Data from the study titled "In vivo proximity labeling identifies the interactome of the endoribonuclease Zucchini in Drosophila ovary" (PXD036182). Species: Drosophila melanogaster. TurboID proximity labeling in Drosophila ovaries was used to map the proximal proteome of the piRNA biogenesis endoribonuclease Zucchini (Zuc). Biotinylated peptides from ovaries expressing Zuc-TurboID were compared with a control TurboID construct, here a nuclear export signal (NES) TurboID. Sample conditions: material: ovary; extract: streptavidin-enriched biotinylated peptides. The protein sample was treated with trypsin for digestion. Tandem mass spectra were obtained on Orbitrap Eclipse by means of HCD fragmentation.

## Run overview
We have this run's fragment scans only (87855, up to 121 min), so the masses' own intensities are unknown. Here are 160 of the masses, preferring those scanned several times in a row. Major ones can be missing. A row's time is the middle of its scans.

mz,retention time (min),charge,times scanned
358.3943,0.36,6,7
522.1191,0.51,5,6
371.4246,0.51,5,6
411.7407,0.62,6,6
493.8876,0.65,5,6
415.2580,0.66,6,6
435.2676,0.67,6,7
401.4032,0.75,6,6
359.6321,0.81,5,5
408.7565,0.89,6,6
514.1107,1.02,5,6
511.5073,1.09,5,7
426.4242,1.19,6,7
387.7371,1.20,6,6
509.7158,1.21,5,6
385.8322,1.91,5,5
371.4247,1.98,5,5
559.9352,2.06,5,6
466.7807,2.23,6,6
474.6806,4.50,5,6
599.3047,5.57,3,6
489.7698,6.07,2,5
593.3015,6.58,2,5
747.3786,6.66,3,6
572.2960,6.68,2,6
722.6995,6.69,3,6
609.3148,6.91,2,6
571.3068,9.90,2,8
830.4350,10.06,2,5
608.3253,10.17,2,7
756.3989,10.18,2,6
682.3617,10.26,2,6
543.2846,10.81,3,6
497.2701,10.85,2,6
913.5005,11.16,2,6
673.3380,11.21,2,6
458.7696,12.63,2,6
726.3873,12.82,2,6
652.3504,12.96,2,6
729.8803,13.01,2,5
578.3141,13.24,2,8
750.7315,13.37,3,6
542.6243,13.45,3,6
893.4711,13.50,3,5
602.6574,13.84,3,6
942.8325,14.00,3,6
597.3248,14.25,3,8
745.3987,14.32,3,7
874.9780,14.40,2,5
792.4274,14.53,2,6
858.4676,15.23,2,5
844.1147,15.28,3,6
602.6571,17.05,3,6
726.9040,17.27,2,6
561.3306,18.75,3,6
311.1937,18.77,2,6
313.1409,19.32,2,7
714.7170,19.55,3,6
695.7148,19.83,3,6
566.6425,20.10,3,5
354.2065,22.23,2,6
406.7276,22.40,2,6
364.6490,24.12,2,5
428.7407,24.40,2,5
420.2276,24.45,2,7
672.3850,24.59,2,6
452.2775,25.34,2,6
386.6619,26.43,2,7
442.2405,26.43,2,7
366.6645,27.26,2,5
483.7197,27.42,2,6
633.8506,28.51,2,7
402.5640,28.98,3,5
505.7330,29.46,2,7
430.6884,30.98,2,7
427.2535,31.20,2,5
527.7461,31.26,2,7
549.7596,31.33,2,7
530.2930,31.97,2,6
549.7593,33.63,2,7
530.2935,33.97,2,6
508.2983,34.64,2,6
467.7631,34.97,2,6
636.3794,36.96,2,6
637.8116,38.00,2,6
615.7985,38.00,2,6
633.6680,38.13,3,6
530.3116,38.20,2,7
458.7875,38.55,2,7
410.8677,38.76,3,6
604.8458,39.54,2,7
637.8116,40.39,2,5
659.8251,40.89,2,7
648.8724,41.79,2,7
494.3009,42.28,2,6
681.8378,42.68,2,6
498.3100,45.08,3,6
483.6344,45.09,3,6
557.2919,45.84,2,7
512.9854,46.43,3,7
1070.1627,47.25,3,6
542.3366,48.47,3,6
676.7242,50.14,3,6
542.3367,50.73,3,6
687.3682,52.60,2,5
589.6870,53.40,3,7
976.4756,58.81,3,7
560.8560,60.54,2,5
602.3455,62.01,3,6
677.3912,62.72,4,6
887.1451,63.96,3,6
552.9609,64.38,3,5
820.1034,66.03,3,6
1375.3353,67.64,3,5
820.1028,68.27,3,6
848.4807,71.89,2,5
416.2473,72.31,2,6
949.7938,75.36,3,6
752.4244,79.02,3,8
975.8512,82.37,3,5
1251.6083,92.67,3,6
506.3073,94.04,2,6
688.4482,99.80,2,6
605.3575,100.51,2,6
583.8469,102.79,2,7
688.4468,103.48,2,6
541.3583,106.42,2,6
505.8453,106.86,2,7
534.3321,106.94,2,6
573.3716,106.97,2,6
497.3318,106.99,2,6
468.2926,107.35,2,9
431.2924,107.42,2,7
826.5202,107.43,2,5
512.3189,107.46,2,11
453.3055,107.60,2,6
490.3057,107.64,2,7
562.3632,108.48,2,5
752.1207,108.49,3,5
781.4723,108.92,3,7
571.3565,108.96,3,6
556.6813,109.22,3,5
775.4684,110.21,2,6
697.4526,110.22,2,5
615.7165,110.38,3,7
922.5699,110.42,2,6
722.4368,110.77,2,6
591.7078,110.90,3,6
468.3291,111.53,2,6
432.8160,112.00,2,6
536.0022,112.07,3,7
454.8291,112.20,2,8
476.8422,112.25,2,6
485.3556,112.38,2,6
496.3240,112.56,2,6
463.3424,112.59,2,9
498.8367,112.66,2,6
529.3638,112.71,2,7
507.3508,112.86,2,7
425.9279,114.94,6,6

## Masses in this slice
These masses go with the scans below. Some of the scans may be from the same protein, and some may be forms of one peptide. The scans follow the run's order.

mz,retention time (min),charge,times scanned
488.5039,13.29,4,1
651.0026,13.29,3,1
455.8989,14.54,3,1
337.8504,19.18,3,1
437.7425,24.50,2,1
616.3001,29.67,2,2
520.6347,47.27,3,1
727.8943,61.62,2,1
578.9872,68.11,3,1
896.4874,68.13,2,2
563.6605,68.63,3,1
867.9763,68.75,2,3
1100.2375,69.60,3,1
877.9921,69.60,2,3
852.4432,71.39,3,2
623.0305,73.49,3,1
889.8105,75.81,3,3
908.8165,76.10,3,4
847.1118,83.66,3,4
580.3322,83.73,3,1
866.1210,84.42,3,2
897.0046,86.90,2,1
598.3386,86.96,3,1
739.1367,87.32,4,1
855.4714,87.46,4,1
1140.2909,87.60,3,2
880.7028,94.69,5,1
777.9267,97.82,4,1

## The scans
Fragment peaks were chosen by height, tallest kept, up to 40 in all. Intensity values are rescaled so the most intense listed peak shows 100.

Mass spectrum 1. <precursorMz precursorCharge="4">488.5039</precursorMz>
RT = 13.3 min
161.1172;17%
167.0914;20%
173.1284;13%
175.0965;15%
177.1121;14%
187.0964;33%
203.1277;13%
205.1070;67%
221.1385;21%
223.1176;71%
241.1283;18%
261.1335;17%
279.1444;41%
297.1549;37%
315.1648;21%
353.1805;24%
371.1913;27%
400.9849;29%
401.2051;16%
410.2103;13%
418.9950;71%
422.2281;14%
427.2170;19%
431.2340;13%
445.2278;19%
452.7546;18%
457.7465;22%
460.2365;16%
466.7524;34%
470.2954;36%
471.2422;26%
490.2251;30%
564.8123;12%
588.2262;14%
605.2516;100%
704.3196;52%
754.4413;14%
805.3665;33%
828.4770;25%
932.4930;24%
Matched peaks: {"605.2516": "y5+", "704.3196": "y6+", "466.7524": "b8++", "805.3665": "y7+", "490.2251": "y4+", "932.4930": "b8+", "457.7465": "b8-H2O++", "315.1648": "b5-H2O++", "422.2281": "b7-H2O++", "588.2262": "y5-NH3+", "431.2340": "b7++", "564.8123": "b10-H2O++"}
Top hit: RKTC(cam)TTLALTTVDNNDK [90%]

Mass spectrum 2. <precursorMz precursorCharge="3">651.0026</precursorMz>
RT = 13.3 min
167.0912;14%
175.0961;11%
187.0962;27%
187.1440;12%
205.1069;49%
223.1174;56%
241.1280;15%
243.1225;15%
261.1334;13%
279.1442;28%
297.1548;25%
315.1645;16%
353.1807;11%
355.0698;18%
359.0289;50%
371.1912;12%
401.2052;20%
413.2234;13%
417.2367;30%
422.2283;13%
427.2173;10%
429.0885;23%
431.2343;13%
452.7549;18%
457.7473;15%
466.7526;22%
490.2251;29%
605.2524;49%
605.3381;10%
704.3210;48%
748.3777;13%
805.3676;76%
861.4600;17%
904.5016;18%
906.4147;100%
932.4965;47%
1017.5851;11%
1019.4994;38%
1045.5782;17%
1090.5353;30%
Same neutral mass as scan 1, at another charge and at about the same time. Shared peaks include that scan's b7++, b8+, b8++, y4+, y5+, y6+ and y7+.
Matched peaks: {"906.4147": "y8+", "805.3676": "y7+", "605.2524": "y5+", "704.3210": "y6+", "932.4965": "b8+", "1019.4994": "y9+", "1090.5353": "y10+", "490.2251": "y4+", "466.7526": "b8++", "904.5016": "a8+", "861.4600": "b7+", "1045.5782": "b9+", "315.1645": "b5-H2O++", "457.7473": "b8-H2O++", "431.2343": "b7++", "422.2283": "b7-H2O++", "748.3777": "b6+", "1017.5851": "a9+"}
Top hit: RKTC(cam)TTLALTTVDNNDK [99%]

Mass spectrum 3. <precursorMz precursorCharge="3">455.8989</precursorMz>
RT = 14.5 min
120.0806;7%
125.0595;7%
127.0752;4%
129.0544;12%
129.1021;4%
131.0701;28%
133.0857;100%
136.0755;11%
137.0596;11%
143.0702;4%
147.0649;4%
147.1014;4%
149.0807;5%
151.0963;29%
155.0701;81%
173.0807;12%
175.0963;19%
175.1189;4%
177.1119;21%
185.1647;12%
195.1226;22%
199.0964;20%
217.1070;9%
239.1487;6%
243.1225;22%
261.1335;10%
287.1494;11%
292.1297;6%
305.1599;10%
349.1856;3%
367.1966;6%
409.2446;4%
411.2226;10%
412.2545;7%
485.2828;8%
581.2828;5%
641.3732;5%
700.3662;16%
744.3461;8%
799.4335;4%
Matched peaks: {"136.0755": "Y immonium", "485.2828": "b5+", "744.3461": "y5+", "581.2828": "y4+", "175.1189": "y1+"}
Top hit: RGTGIHYGYWR [90%]

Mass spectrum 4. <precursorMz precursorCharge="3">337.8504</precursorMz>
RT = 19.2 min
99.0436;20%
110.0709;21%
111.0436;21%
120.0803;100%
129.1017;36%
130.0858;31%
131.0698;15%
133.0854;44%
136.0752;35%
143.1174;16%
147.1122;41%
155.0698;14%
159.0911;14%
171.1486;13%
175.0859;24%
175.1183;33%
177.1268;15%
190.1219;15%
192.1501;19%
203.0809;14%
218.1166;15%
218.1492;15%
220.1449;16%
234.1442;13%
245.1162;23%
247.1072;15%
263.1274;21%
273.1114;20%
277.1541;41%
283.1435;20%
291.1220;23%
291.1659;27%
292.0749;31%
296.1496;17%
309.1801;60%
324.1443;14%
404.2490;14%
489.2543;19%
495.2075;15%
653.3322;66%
Matched peaks: {"147.1122": "y1+", "129.1017": "y1-H2O+", "130.0858": "y1-NH3+", "291.1659": "y3+", "110.0709": "H immonium", "296.1496": "a2+", "495.2075": "b5+", "159.0911": "W immonium", "324.1443": "b2+", "404.2490": "y4+", "234.1442": "y2+"}
Top hit: HWGGGILGSK [99%]

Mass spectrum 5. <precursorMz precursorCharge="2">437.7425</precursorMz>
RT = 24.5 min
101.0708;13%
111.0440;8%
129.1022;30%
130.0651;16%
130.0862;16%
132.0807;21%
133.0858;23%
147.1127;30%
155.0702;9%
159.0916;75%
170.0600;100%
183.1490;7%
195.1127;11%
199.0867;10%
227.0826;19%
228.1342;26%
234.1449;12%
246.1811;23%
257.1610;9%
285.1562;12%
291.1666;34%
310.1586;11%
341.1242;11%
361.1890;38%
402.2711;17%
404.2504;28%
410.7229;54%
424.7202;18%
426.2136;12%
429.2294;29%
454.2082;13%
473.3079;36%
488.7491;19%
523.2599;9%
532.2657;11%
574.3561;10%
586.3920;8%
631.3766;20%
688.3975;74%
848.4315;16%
Relative to scan 4, this peptide measures about 137.06 Da lighter. Shared peaks include that scan's y1+, y2+, y3+ and y4+.
Matched peaks: {"159.0916": "W immonium", "688.3975": "y8+", "291.1666": "y3+", "129.1022": "y1-H2O+", "147.1127": "y1+", "429.2294": "parent-NH3++", "404.2504": "y4+", "228.1342": "internal-GGI", "631.3766": "y7+", "130.0862": "y1-NH3+", "234.1449": "y2+", "285.1562": "internal-GGGI", "574.3561": "y6+"}
Top hit: WGGGILGSK [99%]

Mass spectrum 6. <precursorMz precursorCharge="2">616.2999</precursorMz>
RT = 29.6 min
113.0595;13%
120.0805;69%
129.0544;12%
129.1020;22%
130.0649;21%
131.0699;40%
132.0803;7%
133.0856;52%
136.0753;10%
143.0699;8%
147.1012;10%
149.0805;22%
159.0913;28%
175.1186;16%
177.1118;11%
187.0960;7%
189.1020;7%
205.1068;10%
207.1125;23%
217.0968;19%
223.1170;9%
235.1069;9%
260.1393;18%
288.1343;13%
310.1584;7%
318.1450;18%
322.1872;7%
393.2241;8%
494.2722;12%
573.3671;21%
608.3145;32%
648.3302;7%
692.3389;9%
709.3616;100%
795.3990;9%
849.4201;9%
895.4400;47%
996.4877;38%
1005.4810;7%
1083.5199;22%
Matched peaks: {"709.3616": "y6+", "120.0805": "F immonium", "895.4400": "y7+", "996.4877": "y8+", "608.3145": "y5+", "159.0913": "W immonium", "207.1125": "a2+", "1083.5199": "y9+", "217.0968": "b2-H2O+", "318.1450": "b3-H2O+", "260.1393": "internal-TW-CO", "175.1186": "y1+", "288.1343": "internal-TW", "494.2722": "y4+", "235.1069": "b2+", "692.3389": "y6-NH3+", "393.2241": "y3+", "322.1872": "y2+"}
Top hit: FSTWTNTAFR as its M+1 isotope [99%]

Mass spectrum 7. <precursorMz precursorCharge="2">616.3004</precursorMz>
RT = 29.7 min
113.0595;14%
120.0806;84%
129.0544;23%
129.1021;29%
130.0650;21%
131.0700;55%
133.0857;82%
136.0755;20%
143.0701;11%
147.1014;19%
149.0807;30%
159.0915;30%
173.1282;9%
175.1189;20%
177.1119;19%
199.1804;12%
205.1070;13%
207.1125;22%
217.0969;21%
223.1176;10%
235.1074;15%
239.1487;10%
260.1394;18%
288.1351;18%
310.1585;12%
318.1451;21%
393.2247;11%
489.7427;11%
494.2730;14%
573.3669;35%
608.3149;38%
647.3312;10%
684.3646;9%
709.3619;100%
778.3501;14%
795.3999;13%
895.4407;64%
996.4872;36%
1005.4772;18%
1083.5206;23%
Matched peaks: {"709.3619": "y6+", "120.0806": "F immonium", "895.4407": "y7+", "608.3149": "y5+", "996.4872": "y8+", "159.0915": "W immonium", "1083.5206": "y9+", "207.1125": "a2+", "217.0969": "b2-H2O+", "318.1451": "b3-H2O+", "175.1189": "y1+", "260.1394": "internal-TW-CO", "288.1351": "internal-TW", "235.1074": "b2+", "494.2730": "y4+", "489.7427": "y8-H2O++", "393.2247": "y3+"}
Top hit: FSTWTNTAFR as its M+1 isotope [99%]

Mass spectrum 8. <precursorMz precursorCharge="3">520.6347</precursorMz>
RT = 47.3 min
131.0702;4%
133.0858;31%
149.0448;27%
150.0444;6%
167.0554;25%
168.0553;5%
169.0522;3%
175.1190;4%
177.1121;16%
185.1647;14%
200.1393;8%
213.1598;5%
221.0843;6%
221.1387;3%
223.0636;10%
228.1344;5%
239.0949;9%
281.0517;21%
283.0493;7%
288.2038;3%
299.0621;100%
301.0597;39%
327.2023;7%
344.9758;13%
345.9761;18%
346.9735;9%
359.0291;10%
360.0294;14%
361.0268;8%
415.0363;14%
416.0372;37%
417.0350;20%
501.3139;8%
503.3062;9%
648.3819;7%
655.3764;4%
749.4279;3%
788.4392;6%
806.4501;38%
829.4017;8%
Matched peaks: {"806.4501": "y7+", "185.1647": "a2+", "501.3139": "y4+", "648.3819": "y5+", "327.2023": "b3+", "788.4392": "y7-H2O+", "213.1598": "b2+", "175.1190": "y1+", "655.3764": "b6+", "749.4279": "y6+", "288.2038": "y2+"}
Top hit: VININTVGTFNVIR [99%]

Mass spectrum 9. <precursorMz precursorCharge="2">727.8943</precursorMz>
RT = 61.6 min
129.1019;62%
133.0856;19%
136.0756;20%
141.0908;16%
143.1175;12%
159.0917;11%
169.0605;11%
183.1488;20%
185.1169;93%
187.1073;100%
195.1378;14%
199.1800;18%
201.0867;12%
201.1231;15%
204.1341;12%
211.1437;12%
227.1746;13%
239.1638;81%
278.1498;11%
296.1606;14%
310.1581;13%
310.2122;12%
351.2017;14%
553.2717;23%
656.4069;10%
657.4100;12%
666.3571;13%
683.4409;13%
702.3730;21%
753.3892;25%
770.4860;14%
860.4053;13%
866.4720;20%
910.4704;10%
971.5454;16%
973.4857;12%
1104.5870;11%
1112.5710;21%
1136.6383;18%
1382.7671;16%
Matched peaks: {"187.1073": "y2-NH3+", "129.1019": "y1-H2O+", "351.2017": "y3+", "860.4053": "b8-H2O+", "204.1341": "y2+", "973.4857": "b9-H2O+", "1104.5870": "b10+"}
Top hit: (pyro)-QAVMHNLTIIFGK [45%]; or other [55%]

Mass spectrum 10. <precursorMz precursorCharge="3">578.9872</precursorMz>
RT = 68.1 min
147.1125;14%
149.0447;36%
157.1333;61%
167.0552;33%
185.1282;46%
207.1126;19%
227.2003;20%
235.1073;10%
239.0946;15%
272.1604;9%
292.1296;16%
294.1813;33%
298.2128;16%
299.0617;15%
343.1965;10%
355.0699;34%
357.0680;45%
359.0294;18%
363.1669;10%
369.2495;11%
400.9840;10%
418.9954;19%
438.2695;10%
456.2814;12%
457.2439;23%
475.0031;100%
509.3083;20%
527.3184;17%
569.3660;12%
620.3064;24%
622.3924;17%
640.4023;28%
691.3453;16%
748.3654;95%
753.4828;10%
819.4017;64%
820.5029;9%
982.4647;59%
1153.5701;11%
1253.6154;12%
Matched peaks: {"748.3654": "y6+", "819.4017": "y7+", "157.1333": "a2+", "982.4647": "y8+", "185.1282": "b2+", "294.1813": "y2+", "640.4023": "b7+", "620.3064": "y4+", "457.2439": "y3+", "207.1126": "internal-YA-CO", "622.3924": "b7-H2O+", "292.1296": "internal-YAG", "691.3453": "y5+", "298.2128": "b3+", "147.1125": "y1+", "1253.6154": "y11+", "369.2495": "b4+", "363.1669": "internal-YAGA", "235.1073": "internal-YA", "753.4828": "b8+", "343.1965": "internal-ALTG", "272.1604": "internal-LTG"}
Top hit: ALLALTGIYAGAYYFK [99%]

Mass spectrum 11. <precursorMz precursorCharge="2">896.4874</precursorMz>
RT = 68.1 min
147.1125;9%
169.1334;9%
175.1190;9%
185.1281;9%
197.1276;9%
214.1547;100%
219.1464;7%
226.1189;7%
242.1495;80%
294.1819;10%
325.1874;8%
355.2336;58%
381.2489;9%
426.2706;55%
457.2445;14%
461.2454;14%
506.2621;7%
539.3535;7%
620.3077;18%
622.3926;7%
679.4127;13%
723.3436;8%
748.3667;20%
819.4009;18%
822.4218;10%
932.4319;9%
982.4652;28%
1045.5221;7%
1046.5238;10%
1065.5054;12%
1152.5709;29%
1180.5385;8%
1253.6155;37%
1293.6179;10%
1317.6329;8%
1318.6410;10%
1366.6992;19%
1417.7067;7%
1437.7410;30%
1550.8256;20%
Compared with scan 10, the neutral mass is about 57.02 Da heavier. Shared peaks include that scan's y1+, y2+, y3+, y4+, y6+, y7+, y8+ and y11+. Shifted by that mass: scan 10's b2+ to 242.1495, b3+ to 355.2336, b4+ to 426.2706.
Matched peaks: {"214.1547": "a2+", "242.1495": "b2+", "355.2336": "b3+", "426.2706": "b4+", "1253.6155": "y11+", "1437.7410": "y13+", "1152.5709": "y10+", "982.4652": "y8+", "1550.8256": "y14+", "748.3667": "y6+", "1366.6992": "y12+", "819.4009": "y7+", "620.3077": "y4+", "457.2445": "y3+", "679.4127": "b7-H2O+", "294.1819": "y2+", "185.1281": "internal-LA", "147.1125": "y1+", "539.3535": "b5+", "622.3926": "b6-H2O+"}
Top hit: (cam)-ALLALTGIYAGAYYFK [70%]; or other [30%]

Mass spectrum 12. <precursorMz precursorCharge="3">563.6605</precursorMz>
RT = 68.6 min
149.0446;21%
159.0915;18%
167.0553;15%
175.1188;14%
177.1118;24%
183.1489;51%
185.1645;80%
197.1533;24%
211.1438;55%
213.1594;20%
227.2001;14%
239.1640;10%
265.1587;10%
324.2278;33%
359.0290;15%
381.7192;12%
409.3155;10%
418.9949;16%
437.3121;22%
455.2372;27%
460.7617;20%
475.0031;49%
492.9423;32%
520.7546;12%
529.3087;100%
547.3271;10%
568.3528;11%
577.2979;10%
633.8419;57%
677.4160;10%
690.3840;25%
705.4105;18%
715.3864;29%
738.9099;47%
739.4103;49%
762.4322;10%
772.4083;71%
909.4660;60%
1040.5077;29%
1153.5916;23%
Matched peaks: {"529.3087": "y5+", "185.1645": "a2+", "772.4083": "y7+", "909.4660": "y8+", "633.8419": "y11++", "211.1438": "internal-LP", "183.1489": "internal-LP-CO", "739.4103": "y13++ isotope", "738.9099": "y13++", "324.2278": "internal-LPL", "492.9423": "y13+++", "1040.5077": "y9+", "715.3864": "y6+", "455.2372": "y8++", "690.3840": "y12++", "1153.5916": "y10+", "437.3121": "internal-LPLL", "213.1594": "b2+", "159.0915": "W immonium", "705.4105": "internal-PLLLMH", "175.1188": "y1+", "520.7546": "y9++", "568.3528": "internal-PLLLM", "577.2979": "y10++", "265.1587": "y5++"}
Top hit: VLPLLLMHGWPGTVR [99%]

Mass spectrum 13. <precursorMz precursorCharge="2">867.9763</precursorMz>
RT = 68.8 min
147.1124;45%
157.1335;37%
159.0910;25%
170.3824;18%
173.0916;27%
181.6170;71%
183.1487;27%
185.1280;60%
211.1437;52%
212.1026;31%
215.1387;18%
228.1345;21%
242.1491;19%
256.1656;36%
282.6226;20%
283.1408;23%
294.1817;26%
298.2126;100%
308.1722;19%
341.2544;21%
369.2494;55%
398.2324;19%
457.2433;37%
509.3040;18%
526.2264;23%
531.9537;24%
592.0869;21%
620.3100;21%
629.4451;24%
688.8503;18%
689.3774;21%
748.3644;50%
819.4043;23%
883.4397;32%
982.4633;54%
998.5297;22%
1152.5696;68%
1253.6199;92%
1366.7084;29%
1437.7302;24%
Same neutral mass as scan 10, at another charge. Recurring here: scan 10's y1+, y2+, y3+, y4+, y6+, y7+, y8+ and y11+.
Matched peaks: {"298.2126": "b3+", "1253.6199": "y11+", "1152.5696": "y10+", "185.1280": "b2+", "369.2494": "b4+", "982.4633": "y8+", "748.3644": "y6+", "147.1124": "y1+", "457.2433": "y3+", "157.1335": "a2+", "1366.7084": "y12+", "294.1817": "y2+", "1437.7302": "y13+", "819.4043": "y7+", "620.3100": "y4+", "341.2544": "a4+", "215.1387": "internal-LT"}
Top hit: ALLALTGIYAGAYYFK [99%]

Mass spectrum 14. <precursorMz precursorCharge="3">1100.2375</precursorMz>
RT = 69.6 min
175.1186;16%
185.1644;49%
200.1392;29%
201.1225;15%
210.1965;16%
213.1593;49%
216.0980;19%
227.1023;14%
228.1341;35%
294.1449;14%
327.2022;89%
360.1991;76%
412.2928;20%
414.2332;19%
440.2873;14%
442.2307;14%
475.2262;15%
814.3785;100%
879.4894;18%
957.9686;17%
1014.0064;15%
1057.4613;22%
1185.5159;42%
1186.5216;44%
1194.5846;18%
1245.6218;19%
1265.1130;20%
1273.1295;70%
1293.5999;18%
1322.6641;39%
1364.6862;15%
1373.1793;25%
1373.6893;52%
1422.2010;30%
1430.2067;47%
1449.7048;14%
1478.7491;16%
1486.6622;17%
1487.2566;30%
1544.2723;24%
Against scan 8, the neutral mass is about 1738.81 Da heavier. Recurring here: scan 8's b2+, b3+ and y1+.
Matched peaks: {"814.3785": "y7+", "327.2022": "b3+", "360.1991": "y3+", "1273.1295": "y24++", "1373.6893": "y26++ isotope", "185.1644": "a2+", "213.1593": "b2+", "1430.2067": "y27++", "1186.5216": "y11+ isotope", "1185.5159": "y11+", "1322.6641": "y25++", "228.1341": "internal-IN", "200.1392": "internal-IN-CO", "1373.1793": "y26++", "1057.4613": "y9+", "412.2928": "a4+", "216.0980": "internal-NT", "1486.6622": "y14+", "175.1186": "y1+", "1364.6862": "y26-NH3++", "201.1225": "internal-TV", "475.2262": "y4+", "1014.0064": "y19++", "227.1023": "internal-EP", "440.2873": "b4+"}
Top hit: VININTVGTFNVIRLSAGLMGANEPNQDGQR [90%]

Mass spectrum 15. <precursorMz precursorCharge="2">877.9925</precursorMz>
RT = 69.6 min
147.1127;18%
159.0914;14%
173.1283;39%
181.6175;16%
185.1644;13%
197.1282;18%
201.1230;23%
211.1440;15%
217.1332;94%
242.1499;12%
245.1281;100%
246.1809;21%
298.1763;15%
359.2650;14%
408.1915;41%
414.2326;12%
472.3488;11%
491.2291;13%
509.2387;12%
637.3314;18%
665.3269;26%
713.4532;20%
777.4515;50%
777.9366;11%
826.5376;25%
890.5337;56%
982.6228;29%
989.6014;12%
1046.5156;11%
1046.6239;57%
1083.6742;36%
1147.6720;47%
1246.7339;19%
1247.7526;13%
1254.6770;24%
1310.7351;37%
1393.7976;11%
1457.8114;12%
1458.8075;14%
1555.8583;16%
Matched peaks: {"245.1281": "internal-PF", "217.1332": "internal-PF-CO", "1046.6239": "y10+", "890.5337": "y8+", "777.4515": "y7+", "1147.6720": "y11+", "408.1915": "internal-PFY", "173.1283": "a2+", "1310.7351": "y12+", "1083.6742": "y11-CH4SO+", "982.6228": "y10-CH4SO+", "665.3269": "internal-PFYTGV", "826.5376": "y8-CH4SO+", "201.1230": "b2+", "246.1809": "y2+", "713.4532": "y7-CH4SO+", "1246.7339": "y12-CH4SO+", "147.1127": "y1+", "211.1440": "internal-LP", "298.1763": "b3+", "1458.8075": "y13+ isotope", "359.2650": "y3+", "1457.8114": "y13+", "509.2387": "internal-PFYT", "989.6014": "y9+", "777.9366": "y14++", "1393.7976": "y13-CH4SO+", "472.3488": "y4+"}
Top hit: SLPFYTGVLGM(ox)TLLVK [99%]

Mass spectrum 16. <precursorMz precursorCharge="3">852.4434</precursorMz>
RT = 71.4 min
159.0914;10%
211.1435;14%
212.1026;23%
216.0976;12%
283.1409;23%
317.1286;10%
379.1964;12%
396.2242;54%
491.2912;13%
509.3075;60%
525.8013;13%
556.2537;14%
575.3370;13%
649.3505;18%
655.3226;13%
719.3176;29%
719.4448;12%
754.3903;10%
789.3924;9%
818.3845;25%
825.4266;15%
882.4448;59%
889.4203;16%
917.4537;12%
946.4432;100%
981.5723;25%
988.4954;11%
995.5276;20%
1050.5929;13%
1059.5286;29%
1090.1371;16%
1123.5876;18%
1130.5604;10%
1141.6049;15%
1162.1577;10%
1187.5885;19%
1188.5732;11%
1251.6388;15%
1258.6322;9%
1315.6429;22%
Matched peaks: {"946.4432": "y8+", "509.3075": "b5+", "882.4448": "y8-CH4SO+", "396.2242": "b4+", "719.3176": "y5+", "1059.5286": "y9+", "818.3845": "y6+", "981.5723": "b9+", "212.1026": "b2+", "283.1409": "b3+", "1315.6429": "y13+", "995.5276": "y9-CH4SO+", "1187.5885": "y11+", "1123.5876": "b10-H2O+", "889.4203": "y7+", "1141.6049": "b10+", "825.4266": "y7-CH4SO+", "1251.6388": "y13-CH4SO+", "211.1435": "internal-IP", "556.2537": "y4+", "655.3226": "y5-CH4SO+", "379.1964": "b4-NH3+", "719.4448": "b7+", "754.3903": "y6-CH4SO+", "317.1286": "internal-C(cam)VG", "1130.5604": "y10+", "1258.6322": "y12+"}
Top hit: NPALIPLYVC(cam)VGAGAIGAVYYM(ox)AR [99%]

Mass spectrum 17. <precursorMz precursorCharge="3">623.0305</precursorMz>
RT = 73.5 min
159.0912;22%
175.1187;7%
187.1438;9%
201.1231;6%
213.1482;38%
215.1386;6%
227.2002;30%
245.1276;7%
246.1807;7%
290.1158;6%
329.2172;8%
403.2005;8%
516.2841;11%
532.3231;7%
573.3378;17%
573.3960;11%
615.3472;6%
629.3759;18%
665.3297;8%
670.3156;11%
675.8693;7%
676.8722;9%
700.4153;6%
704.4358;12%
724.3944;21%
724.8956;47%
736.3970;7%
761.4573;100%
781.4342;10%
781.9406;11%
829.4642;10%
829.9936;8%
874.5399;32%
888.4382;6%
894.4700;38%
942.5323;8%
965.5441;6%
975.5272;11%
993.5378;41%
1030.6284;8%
Matched peaks: {"761.4573": "y7+", "993.5378": "b9+", "894.4700": "b8+", "874.5399": "y8+", "573.3378": "b5+", "704.4358": "y6+", "975.5272": "b9-H2O+", "573.3960": "y5+", "187.1438": "internal-TL-CO", "665.3297": "internal-PFYTGV", "1030.6284": "y10+", "329.2172": "b3+", "403.2005": "internal-LGMT", "736.3970": "b6+", "246.1807": "y2+", "245.1276": "internal-PF", "215.1386": "internal-TL", "965.5441": "a9+", "201.1231": "internal-SL", "290.1158": "internal-GMT"}
Top hit: KSLPFYTGVLGMTLLVK [99%]

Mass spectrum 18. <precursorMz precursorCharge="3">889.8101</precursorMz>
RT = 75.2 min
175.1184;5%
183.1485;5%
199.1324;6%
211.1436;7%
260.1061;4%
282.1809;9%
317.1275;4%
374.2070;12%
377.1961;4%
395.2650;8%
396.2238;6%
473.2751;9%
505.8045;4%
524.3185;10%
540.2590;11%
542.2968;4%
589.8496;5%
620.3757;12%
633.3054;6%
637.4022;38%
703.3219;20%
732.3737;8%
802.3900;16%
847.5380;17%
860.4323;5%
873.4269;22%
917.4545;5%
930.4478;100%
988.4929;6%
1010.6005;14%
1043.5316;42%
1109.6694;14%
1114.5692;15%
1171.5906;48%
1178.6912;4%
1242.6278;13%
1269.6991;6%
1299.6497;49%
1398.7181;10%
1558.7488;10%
Matched peaks: {"930.4478": "y8+", "1299.6497": "y13+", "1171.5906": "y11+", "1043.5316": "y9+", "637.4022": "b6+", "873.4269": "y7+", "703.3219": "y5+", "847.5380": "b8+", "802.3900": "y6+", "1114.5692": "y10+", "1010.6005": "b9+", "1109.6694": "b10+", "1242.6278": "y12+", "374.2070": "internal-PLY", "620.3757": "b6-NH3+", "540.2590": "y4+", "1398.7181": "y14+", "524.3185": "b5+", "1558.7488": "y15+", "473.2751": "internal-PLYV", "282.1809": "internal-PAL", "395.2650": "internal-PALI", "732.3737": "internal-PLYVC(cam)V", "211.1436": "internal-IP", "633.3054": "internal-PLYVC(cam)", "1269.6991": "b11+", "396.2238": "internal-NPAL", "175.1184": "y1+", "183.1485": "internal-IP-CO", "377.1961": "y3+", "505.8045": "b9++", "317.1275": "internal-C(cam)VG", "260.1061": "internal-VC(cam)"}
Top hit: KNPALIPLYVC(cam)VGAGAIGAVYYMAR [99%]

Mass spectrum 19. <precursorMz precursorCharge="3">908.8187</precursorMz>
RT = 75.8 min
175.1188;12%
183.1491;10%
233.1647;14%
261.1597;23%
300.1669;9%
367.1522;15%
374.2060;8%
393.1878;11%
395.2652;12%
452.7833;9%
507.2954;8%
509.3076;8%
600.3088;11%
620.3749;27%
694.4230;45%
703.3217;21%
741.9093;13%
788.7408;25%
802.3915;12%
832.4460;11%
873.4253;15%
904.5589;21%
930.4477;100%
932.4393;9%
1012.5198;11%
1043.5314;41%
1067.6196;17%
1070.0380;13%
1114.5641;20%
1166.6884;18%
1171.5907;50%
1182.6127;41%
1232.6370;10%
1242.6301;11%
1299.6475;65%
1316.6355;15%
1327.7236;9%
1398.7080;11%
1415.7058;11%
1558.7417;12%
Relative to scan 18, the neutral mass is about 57.03 Da heavier. The peaks in common include that scan's y8+, y9+, y10+, y11+, y12+, y13+, y14+ and y15+. Moved by the same mass: that scan's b6+ to 694.4230, b8+ to 904.5589, b9+ to 1067.6196, b10+ to 1166.6884.
Matched peaks: {"930.4477": "y8+", "1299.6475": "y13+", "1171.5907": "y11+", "694.4230": "b6+", "1043.5314": "y9+", "904.5589": "b8+", "703.3217": "y5+", "1114.5641": "y10+", "1166.6884": "b10+", "1067.6196": "b9+", "873.4253": "y7+", "741.9093": "b13++", "1558.7417": "y15+", "395.2652": "internal-PALI", "802.3915": "y6+", "175.1188": "y1+", "1242.6301": "y12+", "1398.7080": "y14+", "832.4460": "b16-H2O++", "393.1878": "y6-NH3++", "300.1669": "b2+", "452.7833": "b8++", "374.2060": "internal-PLY"}
Top hit: (cam)-KNPALIPLYVC(cam)VGAGAIGAVYYMAR [70%]; or other [30%]

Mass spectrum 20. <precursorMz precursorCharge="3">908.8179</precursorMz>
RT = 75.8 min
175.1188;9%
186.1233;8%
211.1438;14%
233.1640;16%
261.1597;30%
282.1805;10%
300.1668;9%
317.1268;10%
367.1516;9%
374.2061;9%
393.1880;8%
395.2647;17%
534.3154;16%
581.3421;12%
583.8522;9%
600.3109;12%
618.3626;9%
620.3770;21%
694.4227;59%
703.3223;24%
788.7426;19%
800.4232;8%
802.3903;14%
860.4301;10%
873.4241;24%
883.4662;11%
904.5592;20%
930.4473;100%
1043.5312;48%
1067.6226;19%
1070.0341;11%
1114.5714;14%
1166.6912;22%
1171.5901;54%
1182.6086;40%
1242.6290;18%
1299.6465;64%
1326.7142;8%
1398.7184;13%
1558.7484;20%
Compared with scan 18, the neutral mass is about 57.02 Da heavier. Shared peaks include that scan's y8+, y9+, y10+, y11+, y12+, y13+, y14+ and y15+. Shifted by that mass, divided by the ion's charge: that scan's b5+ to 581.3421, b6+ to 694.4227, b8+ to 904.5592, b9+ to 1067.6226, b9++ to 534.3154.
Matched peaks: {"930.4473": "y8+", "1299.6465": "y13+", "694.4227": "b6+", "1171.5901": "y11+", "1043.5312": "y9+", "703.3223": "y5+", "873.4241": "y7+", "1166.6912": "b10+", "1558.7484": "y15+", "904.5592": "b8+", "1067.6226": "b9+", "1242.6290": "y12+", "395.2647": "internal-PALI", "534.3154": "b9++", "802.3903": "y6+", "1114.5714": "y10+", "211.1438": "internal-IP", "1398.7184": "y14+", "581.3421": "b5+", "317.1268": "internal-C(cam)VG", "282.1805": "internal-PAL", "374.2061": "internal-PLY", "175.1188": "y1+", "583.8522": "b10++", "300.1668": "b2+", "393.1880": "y6-NH3++", "186.1233": "b1+", "1326.7142": "b11+"}
Top hit: (cam)-KNPALIPLYVC(cam)VGAGAIGAVYYMAR [80%]; or K(cam)NPALIPLYVC(cam)VGAGAIGAVYYMAR [10%]
Too few site-determining ions to place the modification firmly.

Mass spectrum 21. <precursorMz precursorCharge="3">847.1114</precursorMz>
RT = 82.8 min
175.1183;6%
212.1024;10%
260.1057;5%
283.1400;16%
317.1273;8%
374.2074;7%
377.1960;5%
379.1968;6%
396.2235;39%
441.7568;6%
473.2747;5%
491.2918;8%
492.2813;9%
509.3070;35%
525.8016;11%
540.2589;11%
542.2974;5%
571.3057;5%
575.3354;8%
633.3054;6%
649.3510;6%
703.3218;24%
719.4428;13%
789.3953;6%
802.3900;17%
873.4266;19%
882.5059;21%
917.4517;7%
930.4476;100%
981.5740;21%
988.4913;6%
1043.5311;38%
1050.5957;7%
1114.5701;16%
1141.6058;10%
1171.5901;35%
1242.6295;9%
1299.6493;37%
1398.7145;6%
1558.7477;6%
Against scan 16, this peptide measures about 16.00 Da lighter. Recurring here: that scan's b2+, b3+, b4+, b5+, b7+, b9+ and b10+. Shifted by that mass: scan 16's y4+ to 540.2589, y5+ to 703.3218, y6+ to 802.3900, y7+ to 873.4266, y8+ to 930.4476.
Matched peaks: {"930.4476": "y8+", "396.2235": "b4+", "1043.5311": "y9+", "1299.6493": "y13+", "1171.5901": "y11+", "509.3070": "b5+", "703.3218": "y5+", "981.5740": "b9+", "882.5059": "b8+", "873.4266": "y7+", "802.3900": "y6+", "1114.5701": "y10+", "283.1400": "b3+", "719.4428": "b7+", "540.2589": "y4+", "212.1024": "b2+", "1141.6058": "b10+", "492.2813": "b5-NH3+", "1242.6295": "y12+", "491.2918": "b5-H2O+", "317.1273": "internal-C(cam)VG", "374.2074": "internal-PLY", "1398.7145": "y14+", "1558.7477": "y15+", "175.1183": "y1+", "379.1968": "b4-NH3+", "633.3054": "internal-PLYVC(cam)", "377.1960": "y3+", "260.1057": "internal-VC(cam)", "473.2747": "internal-PLYV"}
Top hit: NPALIPLYVC(cam)VGAGAIGAVYYMAR [99%]

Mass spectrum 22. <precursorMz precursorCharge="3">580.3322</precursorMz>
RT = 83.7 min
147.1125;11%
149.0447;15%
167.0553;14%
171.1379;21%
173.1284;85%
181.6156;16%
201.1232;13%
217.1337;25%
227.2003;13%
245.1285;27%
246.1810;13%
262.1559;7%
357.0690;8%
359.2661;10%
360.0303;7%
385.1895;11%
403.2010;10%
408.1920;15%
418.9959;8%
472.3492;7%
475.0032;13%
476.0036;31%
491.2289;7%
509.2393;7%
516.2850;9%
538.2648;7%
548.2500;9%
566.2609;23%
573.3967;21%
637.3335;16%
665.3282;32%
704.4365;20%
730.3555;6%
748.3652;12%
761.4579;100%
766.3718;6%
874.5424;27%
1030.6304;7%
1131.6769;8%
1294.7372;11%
Relative to scan 15, the neutral mass is about 16.00 Da lighter. Shared peaks include that scan's b2+, y1+, y2+, y3+ and y4+. Moved by the same mass: scan 15's y7+ to 761.4579, y8+ to 874.5424, y10+ to 1030.6304, y11+ to 1131.6769, y12+ to 1294.7372.
Matched peaks: {"761.4579": "y7+", "173.1284": "a2+", "665.3282": "internal-PFYTGV", "874.5424": "y8+", "245.1285": "internal-PF", "217.1337": "internal-PF-CO", "566.2609": "internal-PFYTG", "573.3967": "y5+", "704.4365": "y6+", "408.1920": "internal-PFY", "201.1232": "b2+", "246.1810": "y2+", "748.3652": "b7-H2O+", "1294.7372": "y12+", "147.1125": "y1+", "403.2010": "internal-LGMT", "359.2661": "y3+", "1131.6769": "y11+", "1030.6304": "y10+", "472.3492": "y4+", "509.2393": "internal-PFYT", "766.3718": "b7+"}
Top hit: SLPFYTGVLGMTLLVK [99%]

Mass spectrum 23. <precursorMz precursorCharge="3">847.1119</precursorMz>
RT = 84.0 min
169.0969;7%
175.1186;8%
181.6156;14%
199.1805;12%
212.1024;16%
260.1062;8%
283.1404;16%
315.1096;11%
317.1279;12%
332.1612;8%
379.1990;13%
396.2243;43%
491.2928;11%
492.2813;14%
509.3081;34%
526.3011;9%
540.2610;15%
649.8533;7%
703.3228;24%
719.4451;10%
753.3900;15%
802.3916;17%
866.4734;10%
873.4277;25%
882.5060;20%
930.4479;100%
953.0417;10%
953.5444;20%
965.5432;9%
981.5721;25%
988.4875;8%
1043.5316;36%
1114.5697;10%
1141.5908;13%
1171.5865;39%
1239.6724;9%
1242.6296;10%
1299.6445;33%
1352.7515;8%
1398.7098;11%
Same precursor as scan 21. Recurring here: that scan's y7+, y8+, y9+, y10+, y11+, y12+, y13+ and y14+.
Matched peaks: {"930.4479": "y8+", "396.2243": "b4+", "1171.5865": "y11+", "1043.5316": "y9+", "509.3081": "b5+", "1299.6445": "y13+", "873.4277": "y7+", "981.5721": "b9+", "703.3228": "y5+", "882.5060": "b8+", "802.3916": "y6+", "283.1404": "b3+", "212.1024": "b2+", "540.2610": "y4+", "492.2813": "b5-NH3+", "379.1990": "b4-NH3+", "317.1279": "internal-C(cam)VG", "491.2928": "b5-H2O+", "1398.7098": "y14+", "1114.5697": "y10+", "1242.6296": "y12+", "719.4451": "b7+", "175.1186": "y1+", "260.1062": "internal-VC(cam)", "169.0969": "internal-PA"}
Top hit: NPALIPLYVC(cam)VGAGAIGAVYYMAR [99%]

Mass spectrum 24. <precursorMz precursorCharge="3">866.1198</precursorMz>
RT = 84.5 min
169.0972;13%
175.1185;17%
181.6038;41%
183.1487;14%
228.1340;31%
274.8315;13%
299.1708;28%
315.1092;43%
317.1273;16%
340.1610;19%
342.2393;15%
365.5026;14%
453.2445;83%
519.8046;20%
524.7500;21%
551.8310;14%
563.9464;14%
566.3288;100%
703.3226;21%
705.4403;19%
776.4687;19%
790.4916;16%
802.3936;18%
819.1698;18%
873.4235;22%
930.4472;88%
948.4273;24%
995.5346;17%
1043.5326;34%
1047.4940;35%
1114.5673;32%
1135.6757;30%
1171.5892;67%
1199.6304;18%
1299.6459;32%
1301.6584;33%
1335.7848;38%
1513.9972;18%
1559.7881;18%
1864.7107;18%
Against scan 23, the neutral mass is about 57.02 Da heavier. The peaks in common include that scan's y5+, y6+, y7+, y8+, y9+, y10+, y11+ and y13+. Moved by the same mass: that scan's b3+ to 340.1610, b4+ to 453.2445, b5+ to 566.3288, b7+ to 776.4687.
Matched peaks: {"566.3288": "b5+", "930.4472": "y8+", "453.2445": "b4+", "1171.5892": "y11+", "1043.5326": "y9+", "1299.6459": "y13+", "1114.5673": "y10+", "228.1340": "internal-VGA", "299.1708": "internal-GAIG", "873.4235": "y7+", "703.3226": "y5+", "340.1610": "b3+", "776.4687": "b7+", "802.3936": "y6+", "175.1185": "y1+", "317.1273": "internal-C(cam)VG", "169.0972": "internal-PA"}
Top hit: (cam)-NPALIPLYVC(cam)VGAGAIGAVYYMAR [75%]; or other [25%]

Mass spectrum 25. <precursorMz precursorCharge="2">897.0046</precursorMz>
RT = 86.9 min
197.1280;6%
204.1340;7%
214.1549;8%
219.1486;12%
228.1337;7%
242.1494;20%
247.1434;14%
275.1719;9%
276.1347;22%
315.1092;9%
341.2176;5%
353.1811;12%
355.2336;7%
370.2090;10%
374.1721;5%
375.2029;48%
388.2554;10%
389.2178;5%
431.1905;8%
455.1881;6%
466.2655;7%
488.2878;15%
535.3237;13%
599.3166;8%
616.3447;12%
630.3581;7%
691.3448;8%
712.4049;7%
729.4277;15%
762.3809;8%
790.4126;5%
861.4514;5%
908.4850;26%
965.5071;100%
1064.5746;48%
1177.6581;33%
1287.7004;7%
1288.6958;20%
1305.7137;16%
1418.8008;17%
Matched peaks: {"965.5071": "y9+", "375.2029": "b3+", "1064.5746": "y10+", "1177.6581": "y11+", "908.4850": "y8+", "276.1347": "internal-FQ", "1288.6958": "y12-NH3+", "242.1494": "internal-QL", "1418.8008": "y13+", "1305.7137": "y12+", "729.4277": "b6+", "488.2878": "b4+", "247.1434": "b2+", "535.3237": "y5+", "616.3447": "b5+", "219.1486": "a2+", "388.2554": "y4+", "370.2090": "internal-QLQ", "275.1719": "y3+", "214.1549": "internal-QL-CO", "599.3166": "b5-NH3+", "431.1905": "internal-GPFE", "204.1340": "y2+", "712.4049": "b6-NH3+", "1287.7004": "y12-H2O+", "355.2336": "internal-LQL", "374.1721": "internal-PFE", "341.2176": "internal-QLV", "389.2178": "internal-FQL"}
Top hit: VFQLQLVGPFEFLAGK [99%]

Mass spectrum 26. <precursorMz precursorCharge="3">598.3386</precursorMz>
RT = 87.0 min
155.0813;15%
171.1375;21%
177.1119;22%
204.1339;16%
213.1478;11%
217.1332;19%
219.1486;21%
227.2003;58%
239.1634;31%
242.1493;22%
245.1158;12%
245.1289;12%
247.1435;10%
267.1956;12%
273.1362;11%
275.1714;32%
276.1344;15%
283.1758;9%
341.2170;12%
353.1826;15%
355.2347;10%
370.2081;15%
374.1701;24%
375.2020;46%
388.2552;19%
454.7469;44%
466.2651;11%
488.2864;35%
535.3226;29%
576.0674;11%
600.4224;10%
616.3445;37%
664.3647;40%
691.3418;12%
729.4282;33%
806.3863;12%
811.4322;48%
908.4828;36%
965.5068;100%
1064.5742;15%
Same neutral mass as scan 25, in a different charge state and at about the same time. The peaks in common include that scan's b6+, y2+, y3+, y4+, y5+, y8+, y9+ and y10+.
Matched peaks: {"965.5068": "y9+", "811.4322": "y7+", "375.2020": "b3+", "454.7469": "y8++", "664.3647": "y6+", "616.3445": "b5+", "908.4828": "y8+", "488.2864": "b4+", "729.4282": "b6+", "275.1714": "y3+", "535.3226": "y5+", "374.1701": "internal-PFE", "242.1493": "internal-QL", "219.1486": "a2+", "217.1332": "internal-PF-CO", "388.2552": "y4+", "204.1339": "y2+", "370.2081": "internal-QLQ", "1064.5742": "y10+", "276.1344": "internal-FQ", "155.0813": "internal-GP", "245.1289": "internal-PF", "341.2170": "internal-QLV", "355.2347": "internal-LQL", "247.1435": "b2+"}
Top hit: VFQLQLVGPFEFLAGK [99%]

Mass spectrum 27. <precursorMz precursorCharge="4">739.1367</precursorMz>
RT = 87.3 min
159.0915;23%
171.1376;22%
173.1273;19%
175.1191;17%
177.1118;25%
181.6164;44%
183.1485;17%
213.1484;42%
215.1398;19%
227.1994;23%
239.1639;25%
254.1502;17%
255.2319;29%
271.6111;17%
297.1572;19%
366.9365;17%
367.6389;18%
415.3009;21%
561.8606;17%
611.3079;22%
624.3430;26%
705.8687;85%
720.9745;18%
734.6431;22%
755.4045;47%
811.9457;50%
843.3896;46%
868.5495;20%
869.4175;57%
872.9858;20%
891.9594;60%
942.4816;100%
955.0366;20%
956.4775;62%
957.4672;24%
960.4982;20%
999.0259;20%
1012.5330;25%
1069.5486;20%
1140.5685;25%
Matched peaks: {"942.4816": "y17++", "705.8687": "y13++", "956.4775": "b8+", "891.9594": "y16++", "811.9457": "y15++", "755.4045": "y14++", "843.3896": "b7+", "624.3430": "y12++", "999.0259": "y18++", "1069.5486": "b9+", "215.1398": "internal-TL", "175.1191": "y1+"}
Top hit: NNREIDTLLTC(cam)LVYSITDRTISGAAR as its M+1 isotope [90%]

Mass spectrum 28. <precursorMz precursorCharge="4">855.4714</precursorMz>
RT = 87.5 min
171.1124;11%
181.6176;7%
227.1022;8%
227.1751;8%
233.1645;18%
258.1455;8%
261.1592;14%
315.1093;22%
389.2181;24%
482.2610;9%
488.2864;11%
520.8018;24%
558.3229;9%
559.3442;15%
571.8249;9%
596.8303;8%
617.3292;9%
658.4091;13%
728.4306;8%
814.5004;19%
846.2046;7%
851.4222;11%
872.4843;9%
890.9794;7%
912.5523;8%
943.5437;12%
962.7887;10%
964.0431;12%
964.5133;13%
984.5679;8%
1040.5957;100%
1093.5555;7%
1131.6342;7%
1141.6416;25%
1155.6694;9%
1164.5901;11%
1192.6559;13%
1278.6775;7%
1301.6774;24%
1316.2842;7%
Matched peaks: {"1040.5957": "y10+", "1141.6416": "y11+", "520.8018": "y10++", "1301.6774": "y12+", "389.2181": "b3+", "814.5004": "y8+", "233.1645": "a2+", "559.3442": "y5+", "261.1592": "b2+", "964.5133": "b8+", "658.4091": "y6+", "943.5437": "y9+", "171.1124": "internal-LG", "851.4222": "b7+", "488.2864": "b4+", "1164.5901": "b10+", "617.3292": "b5+", "482.2610": "internal-PEGVV", "258.1455": "y2-H2O+", "227.1022": "internal-PE", "1093.5555": "b9+"}
Top hit: LFQVEYAIEAIKLGSTAIGIC(cam)TPEGVVLAVEK [90%]

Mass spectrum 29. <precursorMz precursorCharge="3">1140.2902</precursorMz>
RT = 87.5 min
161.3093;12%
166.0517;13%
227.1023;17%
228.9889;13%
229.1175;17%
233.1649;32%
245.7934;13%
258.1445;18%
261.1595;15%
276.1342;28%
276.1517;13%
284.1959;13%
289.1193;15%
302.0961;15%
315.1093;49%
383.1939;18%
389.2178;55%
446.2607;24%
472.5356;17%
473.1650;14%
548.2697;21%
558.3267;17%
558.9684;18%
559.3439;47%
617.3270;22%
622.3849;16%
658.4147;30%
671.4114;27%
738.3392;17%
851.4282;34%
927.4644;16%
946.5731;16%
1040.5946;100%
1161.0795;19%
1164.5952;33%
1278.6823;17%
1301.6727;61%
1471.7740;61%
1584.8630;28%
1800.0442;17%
The same neutral mass as scan 28, in a different charge state and at about the same time. The peaks in common include scan 28's b3+, b5+, b7+, b10+, y5+, y6+, y10+ and y12+.
Matched peaks: {"1040.5946": "y10+", "1471.7740": "y14+", "1301.6727": "y12+", "389.2178": "b3+", "559.3439": "y5+", "851.4282": "b7+", "1164.5952": "b10+", "233.1649": "a2+", "658.4147": "y6+", "276.1342": "internal-FQ", "1584.8630": "y15+", "446.2607": "y4+", "617.3270": "b5+", "383.1939": "internal-PEGV", "258.1445": "y2-H2O+", "229.1175": "internal-VE", "227.1023": "internal-PE", "261.1595": "b2+", "284.1959": "internal-IGI", "276.1517": "y2+"}
Top hit: LFQVEYAIEAIKLGSTAIGIC(cam)TPEGVVLAVEK [90%]

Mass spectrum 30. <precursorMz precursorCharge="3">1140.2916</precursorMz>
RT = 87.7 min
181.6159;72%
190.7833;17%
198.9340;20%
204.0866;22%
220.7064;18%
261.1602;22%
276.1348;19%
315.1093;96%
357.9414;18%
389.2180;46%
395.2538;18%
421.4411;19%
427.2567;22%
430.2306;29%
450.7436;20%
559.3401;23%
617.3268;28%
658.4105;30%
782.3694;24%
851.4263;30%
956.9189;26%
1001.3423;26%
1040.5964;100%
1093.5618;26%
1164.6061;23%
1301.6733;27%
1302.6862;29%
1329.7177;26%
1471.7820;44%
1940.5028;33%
The same neutral mass as scan 28, at another charge and at about the same time. Shared peaks include scan 28's b5+, b7+, b9+, b10+, y5+, y6+, y10+ and y12+.
Matched peaks: {"1040.5964": "y10+", "389.2180": "b3+", "1471.7820": "y14+", "851.4263": "b7+", "658.4105": "y6+", "1302.6862": "y12+ isotope", "617.3268": "b5+", "1301.6733": "y12+", "1093.5618": "b9+", "1164.6061": "b10+", "559.3401": "y5+", "427.2567": "internal-IEAI", "261.1602": "b2+", "276.1348": "internal-FQ"}
Top hit: LFQVEYAIEAIKLGSTAIGIC(cam)TPEGVVLAVEK [90%]

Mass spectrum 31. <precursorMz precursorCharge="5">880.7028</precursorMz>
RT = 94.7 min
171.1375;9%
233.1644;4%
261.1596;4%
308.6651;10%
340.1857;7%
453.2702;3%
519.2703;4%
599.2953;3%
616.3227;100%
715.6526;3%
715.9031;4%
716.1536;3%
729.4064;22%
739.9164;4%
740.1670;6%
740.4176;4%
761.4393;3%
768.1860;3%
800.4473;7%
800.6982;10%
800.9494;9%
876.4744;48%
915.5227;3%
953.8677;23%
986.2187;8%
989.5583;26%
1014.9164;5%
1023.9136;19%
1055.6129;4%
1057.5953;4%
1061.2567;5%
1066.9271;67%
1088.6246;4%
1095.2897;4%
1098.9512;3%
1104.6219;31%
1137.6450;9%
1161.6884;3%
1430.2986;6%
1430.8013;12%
Matched peaks: {"989.5583": "b9+", "1137.6450": "y31+++", "915.5227": "b8-NH3+"}
Top hit: QLTTLVLYGNKIKDLPSGVFKGLGSLQLLLLNANEISC(cam)IR [45%]; or other [55%]

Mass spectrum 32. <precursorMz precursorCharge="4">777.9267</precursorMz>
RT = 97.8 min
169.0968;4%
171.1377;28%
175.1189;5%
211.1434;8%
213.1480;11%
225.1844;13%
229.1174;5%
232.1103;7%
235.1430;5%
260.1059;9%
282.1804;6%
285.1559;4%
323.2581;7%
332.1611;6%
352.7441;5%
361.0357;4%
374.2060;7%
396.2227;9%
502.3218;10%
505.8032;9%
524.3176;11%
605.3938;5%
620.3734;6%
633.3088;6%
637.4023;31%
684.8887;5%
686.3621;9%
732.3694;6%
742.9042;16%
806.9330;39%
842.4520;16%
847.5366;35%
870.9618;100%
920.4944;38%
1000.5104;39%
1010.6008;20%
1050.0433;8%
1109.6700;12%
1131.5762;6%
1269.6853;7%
Relative to scan 18, the neutral mass is about 441.27 Da heavier. Recurring here: scan 18's b5+, b6+, b8+, b9+, b9++, b10+ and y1+.
Matched peaks: {"870.9618": "y17++", "806.9330": "y15++", "1000.5104": "y19++", "920.4944": "y18++", "847.5366": "b8+", "637.4023": "b6+", "1010.6008": "b9+", "742.9042": "y13++", "842.4520": "y16++", "1109.6700": "b10+", "524.3176": "b5+", "686.3621": "y12++", "505.8032": "b9++", "396.2227": "internal-NPAL", "260.1059": "internal-VC(cam)", "211.1434": "internal-IP", "1050.0433": "y20++", "374.2060": "internal-PLY", "232.1103": "internal-VC(cam)-CO", "732.3694": "internal-PLYVC(cam)V", "282.1804": "internal-PAL", "1131.5762": "y21++", "633.3088": "internal-PLYVC(cam)", "620.3734": "b6-NH3+", "175.1189": "y1+", "684.8887": "b12++", "285.1559": "internal-VGAG", "169.0968": "internal-PA"}
Top hit: KNPALIPLYVC(cam)VGAGAIGAVYYMARLATR [90%]

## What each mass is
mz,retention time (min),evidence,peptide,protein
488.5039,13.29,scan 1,RKTC(cam)TTLALTTVDNNDK,RpL7A
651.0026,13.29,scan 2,RKTC(cam)TTLALTTVDNNDK,RpL7A
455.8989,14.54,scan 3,RGTGIHYGYWR,CG1218
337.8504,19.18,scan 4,HWGGGILGSK,RpL7A
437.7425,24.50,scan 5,WGGGILGSK,RpL7A
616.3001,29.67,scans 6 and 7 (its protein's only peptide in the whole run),FSTWTNTAFR as its M+1 isotope,Jheh2 (rests on one peptide)
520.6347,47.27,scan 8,VININTVGTFNVIR,scu
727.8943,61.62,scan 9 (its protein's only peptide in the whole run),(pyro)-QAVMHNLTIIFGK (only a guess),"AT03632p (Q8T4C9), if the peptide is right (rests on one peptide)"
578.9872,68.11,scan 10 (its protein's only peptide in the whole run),ALLALTGIYAGAYYFK,ND-B17 (rests on one peptide)
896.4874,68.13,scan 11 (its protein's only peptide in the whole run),(cam)-ALLALTGIYAGAYYFK (uncertain),"ND-B17, if the peptide is right (rests on one peptide)"
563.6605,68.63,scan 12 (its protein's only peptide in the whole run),VLPLLLMHGWPGTVR,Jheh2 (rests on one peptide)
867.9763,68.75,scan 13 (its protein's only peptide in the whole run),ALLALTGIYAGAYYFK,ND-B17 (rests on one peptide)
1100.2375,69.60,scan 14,VININTVGTFNVIRLSAGLMGANEPNQDGQR,scu
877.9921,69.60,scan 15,SLPFYTGVLGM(ox)TLLVK,Glo1
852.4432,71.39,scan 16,NPALIPLYVC(cam)VGAGAIGAVYYM(ox)AR,ND-MLRQ
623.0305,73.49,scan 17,KSLPFYTGVLGMTLLVK,Glo1
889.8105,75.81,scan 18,KNPALIPLYVC(cam)VGAGAIGAVYYMAR,ND-MLRQ
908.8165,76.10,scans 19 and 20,(cam)-KNPALIPLYVC(cam)VGAGAIGAVYYMAR (site uncertain),ND-MLRQ
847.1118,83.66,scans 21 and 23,NPALIPLYVC(cam)VGAGAIGAVYYMAR,ND-MLRQ
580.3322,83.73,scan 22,SLPFYTGVLGMTLLVK,Glo1
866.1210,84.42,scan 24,(cam)-NPALIPLYVC(cam)VGAGAIGAVYYMAR (uncertain),"ND-MLRQ, if the peptide is right"
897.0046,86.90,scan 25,VFQLQLVGPFEFLAGK,CG1218
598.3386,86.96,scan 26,VFQLQLVGPFEFLAGK,CG1218
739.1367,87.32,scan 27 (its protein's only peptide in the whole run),NNREIDTLLTC(cam)LVYSITDRTISGAAR as its M+1 isotope,unc-45 (rests on one peptide)
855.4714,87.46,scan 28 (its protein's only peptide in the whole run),LFQVEYAIEAIKLGSTAIGIC(cam)TPEGVVLAVEK,Prosalpha5 (rests on one peptide)
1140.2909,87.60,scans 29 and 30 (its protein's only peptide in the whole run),LFQVEYAIEAIKLGSTAIGIC(cam)TPEGVVLAVEK,Prosalpha5 (rests on one peptide)
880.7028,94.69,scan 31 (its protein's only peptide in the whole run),QLTTLVLYGNKIKDLPSGVFKGLGSLQLLLLNANEISC(cam)IR (only a guess),"sli, if the peptide is right (rests on one peptide)"
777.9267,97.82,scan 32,KNPALIPLYVC(cam)VGAGAIGAVYYMARLATR,ND-MLRQ

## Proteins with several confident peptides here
- Scans 1, 2, 4 and 5: 3 peptides of Large ribosomal subunit protein eL8 (RpL7A, P46223). These scans cover residues 201-217 and 241-250 of its 271 residues.
- Scans 3, 25 and 26: 2 peptides of Histone PARylation factor 1-like (CG1218, Q9VNI3). These scans cover residues 174-189 and 221-231 of its 449 residues.
- Scans 6, 7 and 12: 2 peptides of Epoxide hydrolase (Jheh2, Q8SZM7). These scans cover residues 154-168 and 337-346 of its 463 residues.
- Scans 8 and 14: 2 peptides of 3-hydroxyacyl-CoA dehydrogenase type-2 (scu, O18404). These scans cover residues 111-141 of its 255 residues.
- Scans 15, 17 and 22: 2 peptides of Lactoylglutathione lyase (Glo1, A1Z6X6). These scans cover residues 40-56 of its 176 residues.
- Scans 16, 18, 20, 21, 23 and 32: 3 peptides of GEO09626p1 (ND-MLRQ, Q8SYJ2). These scans cover residues 11-39 of its 83 residues. Scans 19 and 24 may belong here too.